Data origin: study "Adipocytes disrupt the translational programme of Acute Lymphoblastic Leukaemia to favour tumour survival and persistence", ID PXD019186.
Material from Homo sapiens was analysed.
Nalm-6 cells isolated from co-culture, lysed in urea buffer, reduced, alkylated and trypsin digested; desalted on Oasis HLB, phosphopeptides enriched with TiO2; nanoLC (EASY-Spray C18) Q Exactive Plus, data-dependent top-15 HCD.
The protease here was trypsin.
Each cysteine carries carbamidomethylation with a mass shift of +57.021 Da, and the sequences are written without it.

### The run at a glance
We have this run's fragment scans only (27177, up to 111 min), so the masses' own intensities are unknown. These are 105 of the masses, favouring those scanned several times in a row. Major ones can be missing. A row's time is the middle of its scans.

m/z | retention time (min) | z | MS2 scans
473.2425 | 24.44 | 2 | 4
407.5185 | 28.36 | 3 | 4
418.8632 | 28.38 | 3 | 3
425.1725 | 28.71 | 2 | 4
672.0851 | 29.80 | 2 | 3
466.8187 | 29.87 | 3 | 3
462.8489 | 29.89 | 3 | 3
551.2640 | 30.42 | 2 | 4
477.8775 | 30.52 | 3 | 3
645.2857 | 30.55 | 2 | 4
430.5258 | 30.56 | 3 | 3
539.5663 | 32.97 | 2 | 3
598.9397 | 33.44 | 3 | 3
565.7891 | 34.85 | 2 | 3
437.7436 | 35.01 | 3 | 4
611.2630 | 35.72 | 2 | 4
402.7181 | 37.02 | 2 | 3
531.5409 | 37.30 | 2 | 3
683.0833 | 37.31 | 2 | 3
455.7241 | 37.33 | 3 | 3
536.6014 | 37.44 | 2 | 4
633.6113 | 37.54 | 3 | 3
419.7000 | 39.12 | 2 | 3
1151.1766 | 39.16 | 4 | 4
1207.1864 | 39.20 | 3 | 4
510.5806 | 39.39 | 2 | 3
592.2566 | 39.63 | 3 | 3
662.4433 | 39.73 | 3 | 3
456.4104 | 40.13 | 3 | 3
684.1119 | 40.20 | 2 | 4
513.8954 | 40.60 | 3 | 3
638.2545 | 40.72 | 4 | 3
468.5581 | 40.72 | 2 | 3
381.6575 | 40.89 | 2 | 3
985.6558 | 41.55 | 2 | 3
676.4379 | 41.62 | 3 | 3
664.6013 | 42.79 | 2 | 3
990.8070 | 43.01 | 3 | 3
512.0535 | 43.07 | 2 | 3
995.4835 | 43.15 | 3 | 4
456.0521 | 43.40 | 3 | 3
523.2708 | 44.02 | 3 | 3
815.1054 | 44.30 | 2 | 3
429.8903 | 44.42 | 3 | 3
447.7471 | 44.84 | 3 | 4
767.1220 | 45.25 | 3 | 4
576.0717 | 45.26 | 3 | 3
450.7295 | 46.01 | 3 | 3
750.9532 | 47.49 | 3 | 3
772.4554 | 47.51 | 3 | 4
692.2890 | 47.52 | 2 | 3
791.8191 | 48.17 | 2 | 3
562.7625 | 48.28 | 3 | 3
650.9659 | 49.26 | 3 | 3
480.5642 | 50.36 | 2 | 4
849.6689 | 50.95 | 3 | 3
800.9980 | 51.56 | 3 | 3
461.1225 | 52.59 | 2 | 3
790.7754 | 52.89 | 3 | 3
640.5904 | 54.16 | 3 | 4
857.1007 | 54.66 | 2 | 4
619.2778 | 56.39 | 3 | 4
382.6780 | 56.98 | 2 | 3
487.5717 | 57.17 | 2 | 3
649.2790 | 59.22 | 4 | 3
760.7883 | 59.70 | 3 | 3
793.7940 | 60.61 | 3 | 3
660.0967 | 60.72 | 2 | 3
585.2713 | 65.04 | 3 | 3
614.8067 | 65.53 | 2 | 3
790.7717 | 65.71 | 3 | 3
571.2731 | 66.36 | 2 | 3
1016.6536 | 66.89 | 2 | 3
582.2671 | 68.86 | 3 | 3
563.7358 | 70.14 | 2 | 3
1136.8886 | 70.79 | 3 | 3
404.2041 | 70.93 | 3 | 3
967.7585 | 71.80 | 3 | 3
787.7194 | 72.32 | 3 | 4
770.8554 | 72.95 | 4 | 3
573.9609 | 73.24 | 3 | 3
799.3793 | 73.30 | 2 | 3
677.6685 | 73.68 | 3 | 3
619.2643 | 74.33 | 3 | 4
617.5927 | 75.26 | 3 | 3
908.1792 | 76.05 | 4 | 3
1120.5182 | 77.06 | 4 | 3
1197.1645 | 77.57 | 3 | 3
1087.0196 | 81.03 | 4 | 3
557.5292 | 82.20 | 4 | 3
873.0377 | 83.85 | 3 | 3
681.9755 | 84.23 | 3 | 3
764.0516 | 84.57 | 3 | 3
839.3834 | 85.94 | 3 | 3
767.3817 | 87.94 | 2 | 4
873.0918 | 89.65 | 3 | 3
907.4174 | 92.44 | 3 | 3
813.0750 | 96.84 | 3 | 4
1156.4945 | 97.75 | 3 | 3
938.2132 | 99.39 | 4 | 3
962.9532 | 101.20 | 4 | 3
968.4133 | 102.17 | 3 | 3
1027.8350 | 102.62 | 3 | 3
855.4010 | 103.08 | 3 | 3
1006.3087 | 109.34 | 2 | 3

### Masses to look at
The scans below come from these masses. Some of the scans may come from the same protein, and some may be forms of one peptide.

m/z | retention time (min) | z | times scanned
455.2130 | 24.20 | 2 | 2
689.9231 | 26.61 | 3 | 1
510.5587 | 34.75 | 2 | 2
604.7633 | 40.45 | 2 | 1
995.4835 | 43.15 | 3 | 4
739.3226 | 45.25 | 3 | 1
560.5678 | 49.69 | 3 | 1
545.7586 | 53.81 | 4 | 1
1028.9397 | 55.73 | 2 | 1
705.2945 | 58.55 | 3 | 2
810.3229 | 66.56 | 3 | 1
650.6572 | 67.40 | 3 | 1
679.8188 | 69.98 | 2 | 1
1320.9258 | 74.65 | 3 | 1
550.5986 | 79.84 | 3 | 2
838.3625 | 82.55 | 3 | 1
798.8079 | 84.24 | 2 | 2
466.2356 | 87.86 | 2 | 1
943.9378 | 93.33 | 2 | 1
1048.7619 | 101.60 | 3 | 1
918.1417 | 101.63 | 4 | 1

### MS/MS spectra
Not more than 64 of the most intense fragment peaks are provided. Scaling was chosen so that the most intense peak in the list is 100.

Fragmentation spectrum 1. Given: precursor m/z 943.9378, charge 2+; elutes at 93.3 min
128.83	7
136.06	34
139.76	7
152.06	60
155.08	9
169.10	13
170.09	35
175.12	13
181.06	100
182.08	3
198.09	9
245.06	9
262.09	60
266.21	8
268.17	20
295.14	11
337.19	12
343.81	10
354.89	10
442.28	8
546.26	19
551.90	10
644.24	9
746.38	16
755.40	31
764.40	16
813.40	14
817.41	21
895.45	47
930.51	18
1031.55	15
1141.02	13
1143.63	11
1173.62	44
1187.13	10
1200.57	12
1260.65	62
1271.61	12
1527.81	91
Labelled peaks:
internal-PG	155.08
y1	175.12
b2-CH4SO	198.09
b2-NH3	245.06
b2	262.09
internal-PGL	268.17
y6-H3PO4	546.26
y6	644.24
y8-H3PO4	746.38
y17-H3PO4^2	764.40
y17^2	813.40
y9-H3PO4	817.41
y10-H3PO4	930.51
y11-H3PO4	1031.55
y13-H3PO4	1173.62
y12	1200.57
y14-H3PO4	1260.65
y13	1271.61
y17-H3PO4	1527.81
Suggested sequence: NM(ox)PGLSAATLASLGGTSS(ph)R [0.45]; or NM(ox)PGLSAATLASLGGTS(ph)SR [0.30]; or NM(ox)PGLSAATLASLGGT(ph)SSR [0.20]
From: Leucine-rich repeat flightless-interacting protein 1 (LRRFIP1, Q32MZ4)

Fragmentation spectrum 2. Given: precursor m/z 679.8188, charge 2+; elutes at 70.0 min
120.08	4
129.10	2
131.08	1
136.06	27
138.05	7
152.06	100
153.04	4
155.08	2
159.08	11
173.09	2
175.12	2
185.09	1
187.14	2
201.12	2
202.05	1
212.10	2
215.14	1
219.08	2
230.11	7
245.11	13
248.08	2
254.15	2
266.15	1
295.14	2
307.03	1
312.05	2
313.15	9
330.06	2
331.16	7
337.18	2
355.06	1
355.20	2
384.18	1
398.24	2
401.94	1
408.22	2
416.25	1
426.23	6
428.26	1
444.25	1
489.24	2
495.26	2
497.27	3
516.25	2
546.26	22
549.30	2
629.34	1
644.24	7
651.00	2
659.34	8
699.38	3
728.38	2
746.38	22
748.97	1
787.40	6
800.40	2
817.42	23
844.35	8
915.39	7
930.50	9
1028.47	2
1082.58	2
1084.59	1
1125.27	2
Labelled peaks:
a2	131.08
internal-AT-H2O	155.08
b2	159.08
internal-AT	173.09
y1	175.12
internal-TL-CO	187.14
internal-SL	201.12
b3-H2O	212.10
internal-TL	215.14
b3	230.11
b4-H2O	313.15
b4	331.16
a5	416.25
b5-H2O	426.23
b5	444.25
y5-H3PO4	489.24
b6-H2O	497.27
y6-H3PO4	546.26
y6	644.24
y7-H3PO4	659.34
y8-H3PO4	746.38
y9-H3PO4	817.42
y8	844.35
y9	915.39
y10-H3PO4	930.50
y10	1028.47
Suggested sequence: SAATLASLGGT(ph)SSR [0.90]
From: Leucine-rich repeat flightless-interacting protein 1 (LRRFIP1, Q32MZ4)

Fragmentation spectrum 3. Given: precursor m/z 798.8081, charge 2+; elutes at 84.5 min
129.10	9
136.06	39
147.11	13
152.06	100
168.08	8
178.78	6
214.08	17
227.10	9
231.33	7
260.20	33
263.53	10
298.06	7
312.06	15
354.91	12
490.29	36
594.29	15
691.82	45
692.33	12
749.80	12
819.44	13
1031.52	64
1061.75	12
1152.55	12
Labelled peaks:
y1-H2O	129.10
y1	147.11
b3-H3PO4	214.08
y2	260.20
b3	312.06
y4	490.29
y11-H3PO4^2	594.29
y7	819.44
y9	1031.52
Suggested sequence: SGS(ph)SS(ph)PDSEITELK [0.40]; or S(ph)GSSS(ph)PDSEITELK [0.40]
From: CTP synthase 1 (CTPS1, P17812), if the peptide is right

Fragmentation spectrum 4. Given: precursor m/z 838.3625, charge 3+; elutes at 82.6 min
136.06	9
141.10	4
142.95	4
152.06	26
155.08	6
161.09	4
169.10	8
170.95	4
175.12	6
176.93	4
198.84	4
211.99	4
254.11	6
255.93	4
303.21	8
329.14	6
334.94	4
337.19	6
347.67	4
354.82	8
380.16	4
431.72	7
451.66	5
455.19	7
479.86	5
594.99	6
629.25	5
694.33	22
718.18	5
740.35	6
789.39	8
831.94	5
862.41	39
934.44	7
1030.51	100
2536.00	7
Labelled peaks:
y1	175.12
b6^2	347.67
y6^2	380.16
b8^2	431.72
b6	694.33
b8	862.41
Suggested sequence: GRPYGYPAVCEEDLM(ox)PEDDQR [0.60]
From: Putative RNA-binding protein 15B (RBM15B, Q8NDT2), if the peptide is right

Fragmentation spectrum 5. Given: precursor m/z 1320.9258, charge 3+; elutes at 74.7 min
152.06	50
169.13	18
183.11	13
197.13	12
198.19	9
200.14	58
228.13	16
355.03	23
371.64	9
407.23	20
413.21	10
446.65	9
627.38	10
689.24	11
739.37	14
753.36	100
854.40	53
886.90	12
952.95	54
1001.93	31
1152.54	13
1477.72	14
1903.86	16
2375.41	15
Labelled peaks:
internal-VP-CO	169.13
internal-VP	197.13
a2	200.14
b2	228.13
b4-NH3	407.23
y3	413.21
y13^2	739.37
y6	753.36
y7	854.40
y18-H3PO4^2	952.95
y18^2	1001.93
y13	1477.72
Suggested sequence: QVPVMQGTGM(ox)QGASIQGGSQPGGFS(ph)PGQNQVTPQDHEK [0.35]; or QVPVM(ox)QGTGMQGASIQGGSQPGGFS(ph)PGQNQVTPQDHEK [0.25]
From: Cleavage stimulation factor subunit 2 (CSTF2, P33240), if the peptide is right

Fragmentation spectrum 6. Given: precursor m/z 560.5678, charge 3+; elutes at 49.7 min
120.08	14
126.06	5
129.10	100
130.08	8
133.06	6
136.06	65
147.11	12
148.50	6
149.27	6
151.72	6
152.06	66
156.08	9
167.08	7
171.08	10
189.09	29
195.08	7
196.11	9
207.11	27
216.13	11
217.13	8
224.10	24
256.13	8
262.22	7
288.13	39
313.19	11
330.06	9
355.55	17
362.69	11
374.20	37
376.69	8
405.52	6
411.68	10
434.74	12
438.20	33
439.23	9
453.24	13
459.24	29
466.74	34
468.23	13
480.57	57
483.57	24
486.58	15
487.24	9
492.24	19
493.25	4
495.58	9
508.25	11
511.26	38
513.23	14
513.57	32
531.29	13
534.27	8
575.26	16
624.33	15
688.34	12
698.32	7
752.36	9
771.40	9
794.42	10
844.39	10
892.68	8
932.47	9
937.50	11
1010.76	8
Labelled peaks:
imm F	120.08
y1-H2O	129.10
y1	147.11
b2-H2O	171.08
b2	189.09
y5-CH4SO^2	256.13
y5^2	288.13
y4-CH4SO	374.20
y8-CH4SO^2	434.74
y4	438.20
y8^2	466.74
y5-CH4SO	511.26
y5	575.26
y6	688.34
y8	932.47
Suggested sequence: TSPS(ph)KS(ph)PFLHSGM(ox)K [0.35]; or TS(ph)PSKS(ph)PFLHSGM(ox)K [0.25]; or TS(ph)PS(ph)KSPFLHSGM(ox)K [0.15]; or T(ph)SPSKS(ph)PFLHSGM(ox)K [0.05]
From: AT-rich interactive domain-containing protein 1A (ARID1A, O14497)

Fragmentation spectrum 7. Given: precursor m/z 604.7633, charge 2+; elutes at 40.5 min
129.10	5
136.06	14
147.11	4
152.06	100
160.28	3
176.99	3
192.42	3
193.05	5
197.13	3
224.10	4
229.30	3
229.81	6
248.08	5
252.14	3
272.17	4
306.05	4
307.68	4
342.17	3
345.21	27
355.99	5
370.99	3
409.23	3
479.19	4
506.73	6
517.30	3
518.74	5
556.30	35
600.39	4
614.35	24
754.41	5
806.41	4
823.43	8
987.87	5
Labelled peaks:
y1-H2O	129.10
y1	147.11
y6^2	307.68
y3	345.21
y5	517.30
y10^2	518.74
y6	614.35
y8-H3PO4	754.41
Suggested sequence: DGPSS(ph)APATPTK [0.90]; or DGPS(ph)SAPATPTK [0.10]
From: Deubiquitinating protein VCPIP1 (VCPIP1, Q96JH7)

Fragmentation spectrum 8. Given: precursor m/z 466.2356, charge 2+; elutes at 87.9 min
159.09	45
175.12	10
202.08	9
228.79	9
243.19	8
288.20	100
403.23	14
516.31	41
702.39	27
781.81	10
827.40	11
Labelled peaks:
imm W	159.09
y1	175.12
a2	202.08
y2	288.20
y3	403.23
y4	516.31
y5	702.39
Suggested sequence: NDWLDLR [0.99]
From: WD repeat-containing protein 74 (WDR74, Q6RFH5)

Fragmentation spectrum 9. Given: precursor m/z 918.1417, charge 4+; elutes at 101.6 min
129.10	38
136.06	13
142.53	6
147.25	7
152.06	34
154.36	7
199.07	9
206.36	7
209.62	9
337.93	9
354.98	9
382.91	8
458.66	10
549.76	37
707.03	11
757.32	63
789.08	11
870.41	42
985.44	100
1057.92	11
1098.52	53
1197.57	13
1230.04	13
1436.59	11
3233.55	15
Labelled peaks:
y10^2	549.76
y7	757.32
y8	870.41
y9	985.44
y10	1098.52
Suggested sequence: GKDETDS(ph)PTVHLGLDS(ph)DSESELVIDLGEDHSGR [0.10]; or GKDETDS(ph)PTVHLGLDSDSES(ph)ELVIDLGEDHSGR [0.10]; or GKDETDS(ph)PTVHLGLDSDS(ph)ESELVIDLGEDHSGR [0.10]
From: MYND-type zinc finger-containing chromatin reader ZMYND8 (ZMYND8, Q9ULU4), if the peptide is right

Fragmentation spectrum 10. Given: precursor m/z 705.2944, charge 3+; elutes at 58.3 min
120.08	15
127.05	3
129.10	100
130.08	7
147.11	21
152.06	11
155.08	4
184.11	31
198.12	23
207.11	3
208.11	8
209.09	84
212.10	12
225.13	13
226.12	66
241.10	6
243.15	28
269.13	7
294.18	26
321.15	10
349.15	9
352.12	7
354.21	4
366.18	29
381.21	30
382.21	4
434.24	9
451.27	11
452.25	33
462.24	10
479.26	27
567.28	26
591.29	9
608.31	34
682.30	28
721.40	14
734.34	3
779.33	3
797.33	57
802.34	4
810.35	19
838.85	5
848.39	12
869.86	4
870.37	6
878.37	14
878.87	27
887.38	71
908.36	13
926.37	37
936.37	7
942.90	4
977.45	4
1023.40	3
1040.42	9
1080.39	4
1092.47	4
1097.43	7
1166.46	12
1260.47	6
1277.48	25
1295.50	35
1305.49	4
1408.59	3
Labelled peaks:
imm F	120.08
y1-H2O	129.10
y1	147.11
internal-PG	155.08
internal-PN-CO	184.11
internal-PN	212.10
b2-H2O	225.13
b2-NH3	226.12
b2	243.15
internal-GPN	269.13
y2	294.18
internal-PGPN	366.18
y3	381.21
internal-GPNI	382.21
y4-H2O	434.24
y4	452.25
internal-PGPNI	479.26
y5	567.28
b6-NH3	591.29
b6	608.31
y6	682.30
b7	721.40
y7-H2O	779.33
y7	797.33
y15-H3PO4^2	810.35
y16-H3PO4^2	838.85
y17-H3PO4^2	887.38
y8-H2O	908.36
y8	926.37
y17^2	936.37
y9-NH3	1023.40
y9	1040.42
y10	1097.43
y11-H3PO4	1166.46
y12-H3PO4	1295.50
y13-H3PO4	1408.59
Suggested sequence: NKPGPNIES(ph)GNEDDDASFK [0.99]
From: Eukaryotic translation initiation factor 5B (EIF5B, O60841)

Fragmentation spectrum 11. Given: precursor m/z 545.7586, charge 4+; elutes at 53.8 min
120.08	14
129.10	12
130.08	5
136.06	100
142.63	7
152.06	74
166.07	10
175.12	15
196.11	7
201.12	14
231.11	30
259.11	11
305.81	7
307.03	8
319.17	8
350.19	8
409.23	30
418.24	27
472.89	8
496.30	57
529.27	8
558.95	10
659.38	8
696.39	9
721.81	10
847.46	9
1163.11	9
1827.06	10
Labelled peaks:
imm F	120.08
y1	175.12
b2-NH3	259.11
y3	319.17
y4	418.24
y5-NH3	529.27
y6	659.38
y13^2	696.39
Suggested sequence: QFDSSGS(ph)PAKPHTTLQVSGR [0.55]; or QFDS(ph)SGSPAKPHTTLQVSGR [0.15]; or QFDSS(ph)GSPAKPHTTLQVSGR [0.15]
From: Partner and localizer of BRCA2 (PALB2, Q86YC2)

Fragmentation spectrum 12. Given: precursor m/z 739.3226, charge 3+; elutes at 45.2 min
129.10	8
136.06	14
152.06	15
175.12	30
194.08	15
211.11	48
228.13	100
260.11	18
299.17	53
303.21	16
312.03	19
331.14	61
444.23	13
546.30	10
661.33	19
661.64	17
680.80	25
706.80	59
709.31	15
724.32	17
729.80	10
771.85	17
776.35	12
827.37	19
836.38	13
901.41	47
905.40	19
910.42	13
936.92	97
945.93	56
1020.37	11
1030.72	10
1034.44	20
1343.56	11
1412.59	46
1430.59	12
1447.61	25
Labelled peaks:
y1	175.12
b2-NH3	211.11
b2	228.13
internal-MQ	260.11
b3	299.17
y2	303.21
internal-QAM	331.14
internal-AMQI	444.23
y4	546.30
y5	661.33
y11-H3PO4^2	680.80
y12-H3PO4^2	724.32
y6	776.35
y7	905.40
y15-H3PO4^2	910.42
y16-H3PO4^2	945.93
y8	1034.44
Suggested sequence: VQAMQISS(ph)EKEEDDNEKR [0.98]
From: Protein CDV3 homolog (CDV3, Q9UKY7)

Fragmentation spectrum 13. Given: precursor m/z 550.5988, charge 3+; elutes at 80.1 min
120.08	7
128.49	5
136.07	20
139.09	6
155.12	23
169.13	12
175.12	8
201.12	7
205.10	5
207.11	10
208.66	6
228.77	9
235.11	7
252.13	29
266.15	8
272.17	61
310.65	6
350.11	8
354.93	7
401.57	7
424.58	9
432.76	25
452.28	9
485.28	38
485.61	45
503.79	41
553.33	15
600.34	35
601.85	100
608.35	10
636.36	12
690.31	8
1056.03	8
Labelled peaks:
y1	175.12
internal-APP	266.15
y2	272.17
b3-H3PO4	350.11
y11^3	401.57
y7^2	432.76
y9^2	503.79
y10^2	553.33
y11^2	601.85
y12-H3PO4^2	636.36
Suggested sequence: S(ph)LS(ph)PVAAPPLREPR [0.99]
From: Putative RNA-binding protein 15B (RBM15B, Q8NDT2)

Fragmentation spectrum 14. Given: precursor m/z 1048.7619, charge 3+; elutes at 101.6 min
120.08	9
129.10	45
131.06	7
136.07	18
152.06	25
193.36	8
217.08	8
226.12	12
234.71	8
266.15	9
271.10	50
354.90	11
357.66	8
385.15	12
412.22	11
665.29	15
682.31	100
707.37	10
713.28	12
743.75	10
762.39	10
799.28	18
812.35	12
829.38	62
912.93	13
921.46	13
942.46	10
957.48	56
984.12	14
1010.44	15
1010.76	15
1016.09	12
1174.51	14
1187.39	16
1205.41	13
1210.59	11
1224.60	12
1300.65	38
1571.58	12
Labelled peaks:
imm F	120.08
b2	217.08
y2	271.10
y3	385.15
y6-NH3	665.29
y6	682.31
y12^2	707.37
y7-NH3	812.35
y7	829.38
y16-NH3^2	912.93
y16^2	921.46
y8	957.48
precursor-H3PO4^3	1016.09
b11-H3PO4	1205.41
y11	1300.65
Suggested sequence: DTYS(ph)DRSGSSS(ph)PDSEITELKFPSINHD [0.20]; or DTYSDRS(ph)GSSS(ph)PDSEITELKFPSINHD [0.10]; or DTYSDRSGS(ph)SS(ph)PDSEITELKFPSINHD [0.10]; or DTY(ph)SDRSGSSS(ph)PDSEITELKFPSINHD [0.10]
From: CTP synthase 1 (CTPS1, P17812), if the peptide is right

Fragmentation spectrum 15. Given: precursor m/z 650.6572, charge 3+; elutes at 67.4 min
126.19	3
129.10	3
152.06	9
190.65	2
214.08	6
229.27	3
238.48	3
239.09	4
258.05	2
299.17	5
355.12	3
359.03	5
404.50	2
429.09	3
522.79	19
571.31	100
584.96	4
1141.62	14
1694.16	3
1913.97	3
Labelled peaks:
b3-H2O	214.08
y10^2	522.79
y11^2	571.31
y11	1141.62
Suggested sequence: SSGLST(ph)PVPPSAGHLAHVR [0.20]; or S(ph)SGLSTPVPPSAGHLAHVR [0.20]; or SS(ph)GLSTPVPPSAGHLAHVR [0.10]; or SSGLS(ph)TPVPPSAGHLAHVR [0.10]
From: KN motif and ankyrin repeat domain-containing protein 2 (KANK2, Q63ZY3), if the peptide is right

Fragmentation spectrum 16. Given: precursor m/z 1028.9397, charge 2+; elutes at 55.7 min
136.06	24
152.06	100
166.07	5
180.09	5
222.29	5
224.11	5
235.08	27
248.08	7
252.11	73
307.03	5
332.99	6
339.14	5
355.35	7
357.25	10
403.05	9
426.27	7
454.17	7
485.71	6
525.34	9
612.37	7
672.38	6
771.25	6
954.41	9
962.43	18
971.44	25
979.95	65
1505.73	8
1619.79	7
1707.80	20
Labelled peaks:
a2	224.11
b2-NH3	235.08
b2	252.11
b3	339.14
y3	357.25
y4-H3PO4	426.27
b4	454.17
y5-H3PO4	525.34
y6-H3PO4	612.37
precursor-H3PO4^2	979.95
y15-H3PO4	1505.73
y17-H3PO4	1707.80
Suggested sequence: NHSDSSTSESEVSSVS(ph)PLK [0.75]; or NHSDSSTSESEVSS(ph)VSPLK [0.05]
From: Serine/threonine-protein phosphatase 4 regulatory subunit 2 (PPP4R2, Q9NY27)

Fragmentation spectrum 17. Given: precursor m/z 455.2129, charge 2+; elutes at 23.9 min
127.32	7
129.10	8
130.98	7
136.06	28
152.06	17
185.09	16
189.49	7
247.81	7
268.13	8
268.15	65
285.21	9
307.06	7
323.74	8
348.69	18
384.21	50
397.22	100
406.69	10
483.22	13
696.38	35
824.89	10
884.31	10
Labelled peaks:
y2-H3PO4	185.09
b2	285.21
b7-H3PO4^2	348.69
b7-H3PO4	696.38
Suggested sequence: KRPGSTS(ph)P [0.70]; or KRPGS(ph)TSP [0.10]; or KRPGST(ph)SP [0.05]
From: WD repeat-containing protein 74 (WDR74, Q6RFH5)

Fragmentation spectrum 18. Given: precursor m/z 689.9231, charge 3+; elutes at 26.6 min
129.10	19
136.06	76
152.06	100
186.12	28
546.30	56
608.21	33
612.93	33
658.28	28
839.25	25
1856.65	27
Labelled peaks:
y1-H2O	129.10
b2	186.12
y5	546.30
b6-H3PO4	608.21
Suggested sequence: KGS(ph)GS(ph)EQEGEDEEGGERK [0.60]
From: RNA polymerase-associated protein CTR9 homolog (CTR9, Q6PD62), if the peptide is right

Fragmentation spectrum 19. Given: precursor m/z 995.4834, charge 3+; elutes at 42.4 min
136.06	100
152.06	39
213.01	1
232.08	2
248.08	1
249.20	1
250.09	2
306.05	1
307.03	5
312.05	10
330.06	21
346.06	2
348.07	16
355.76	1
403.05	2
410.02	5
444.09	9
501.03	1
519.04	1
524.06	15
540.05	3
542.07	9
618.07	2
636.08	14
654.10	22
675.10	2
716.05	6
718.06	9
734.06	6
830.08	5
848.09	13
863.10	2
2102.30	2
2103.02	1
Labelled peaks: no assignments
Suggested sequence: no peptide assigned

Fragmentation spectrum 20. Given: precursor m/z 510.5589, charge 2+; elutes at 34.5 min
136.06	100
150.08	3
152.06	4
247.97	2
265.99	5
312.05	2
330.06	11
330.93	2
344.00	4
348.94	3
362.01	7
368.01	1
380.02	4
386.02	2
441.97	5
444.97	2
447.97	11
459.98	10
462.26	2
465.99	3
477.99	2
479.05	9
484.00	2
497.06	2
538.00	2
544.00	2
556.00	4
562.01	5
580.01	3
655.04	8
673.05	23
Labelled peaks: no assignments
Suggested sequence: no confident match

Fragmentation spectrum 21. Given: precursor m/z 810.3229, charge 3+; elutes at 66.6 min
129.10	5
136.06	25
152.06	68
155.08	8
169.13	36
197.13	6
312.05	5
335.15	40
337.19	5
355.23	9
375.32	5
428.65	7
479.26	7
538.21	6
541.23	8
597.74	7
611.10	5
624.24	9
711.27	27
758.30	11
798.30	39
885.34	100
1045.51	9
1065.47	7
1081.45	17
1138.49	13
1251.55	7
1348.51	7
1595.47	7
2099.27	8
Labelled peaks:
internal-GP	155.08
internal-PV-CO	169.13
internal-PV	197.13
y2	335.15
b4	479.26
y10^2	541.23
y5	624.24
y6	711.27
y7	798.30
y8	885.34
y10	1081.45
y11	1138.49
b12	1348.51
Suggested sequence: DLLHS(ph)EGSENEGPVSSSSSDCR [0.45]; or DLLHSEGS(ph)ENEGPVSSSSSDCR [0.45]
From: Serine/threonine-protein phosphatase 4 regulatory subunit 2 (PPP4R2, Q9NY27)

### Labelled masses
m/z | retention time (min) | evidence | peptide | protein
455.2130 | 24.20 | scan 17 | KRPGSTS(ph)P (site uncertain) | WDR74
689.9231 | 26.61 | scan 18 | KGS(ph)GS(ph)EQEGEDEEGGERK (uncertain) | CTR9, if the peptide is right
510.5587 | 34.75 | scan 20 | unlabelled | -
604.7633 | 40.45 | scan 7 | DGPSS(ph)APATPTK (site uncertain) | VCPIP1
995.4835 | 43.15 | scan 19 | unlabelled | -
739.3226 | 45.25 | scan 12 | VQAMQISS(ph)EKEEDDNEKR | CDV3
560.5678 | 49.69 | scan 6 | TSPS(ph)KS(ph)PFLHSGM(ox)K (site uncertain) | ARID1A
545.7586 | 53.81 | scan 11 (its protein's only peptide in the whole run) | QFDSSGS(ph)PAKPHTTLQVSGR (site uncertain) | PALB2 (rests on one peptide)
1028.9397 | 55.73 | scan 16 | NHSDSSTSESEVSSVS(ph)PLK (site uncertain) | PPP4R2
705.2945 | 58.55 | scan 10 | NKPGPNIES(ph)GNEDDDASFK | EIF5B
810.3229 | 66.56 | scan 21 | DLLHS(ph)EGSENEGPVSSSSSDCR (site uncertain) | PPP4R2
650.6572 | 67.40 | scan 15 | SSGLST(ph)PVPPSAGHLAHVR (only a guess) | KANK2, if the peptide is right
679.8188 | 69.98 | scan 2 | SAATLASLGGT(ph)SSR | LRRFIP1
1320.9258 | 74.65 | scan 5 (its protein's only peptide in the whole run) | QVPVMQGTGM(ox)QGASIQGGSQPGGFS(ph)PGQNQVTPQDHEK (only a guess) | CSTF2, if the peptide is right (rests on one peptide)
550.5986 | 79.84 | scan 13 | S(ph)LS(ph)PVAAPPLREPR | RBM15B
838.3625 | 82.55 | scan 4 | GRPYGYPAVCEEDLM(ox)PEDDQR (uncertain) | RBM15B, if the peptide is right
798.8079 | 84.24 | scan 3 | SGS(ph)SS(ph)PDSEITELK (only a guess) | CTPS1, if the peptide is right
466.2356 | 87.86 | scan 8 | NDWLDLR | WDR74
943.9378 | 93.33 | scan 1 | NM(ox)PGLSAATLASLGGTSS(ph)R (site uncertain) | LRRFIP1
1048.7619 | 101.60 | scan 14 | DTYS(ph)DRSGSSS(ph)PDSEITELKFPSINHD (only a guess) | CTPS1, if the peptide is right
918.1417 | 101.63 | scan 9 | GKDETDS(ph)PTVHLGLDS(ph)DSESELVIDLGEDHSGR (only a guess) | ZMYND8, if the peptide is right

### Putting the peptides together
- Scans 1 and 2: 2 peptides of Leucine-rich repeat flightless-interacting protein 1 (LRRFIP1, Q32MZ4). These scans cover residues 99-117 of its 808 residues.
- Scans 8 and 17: 2 peptides of WD repeat-containing protein 74 (WDR74, Q6RFH5). These scans cover residues 175-181 and 378-385 of its 385 residues.
- Scans 16 and 21: 2 peptides of Serine/threonine-protein phosphatase 4 regulatory subunit 2 (PPP4R2, Q9NY27). These scans cover residues 211-229 and 357-378 of its 417 residues.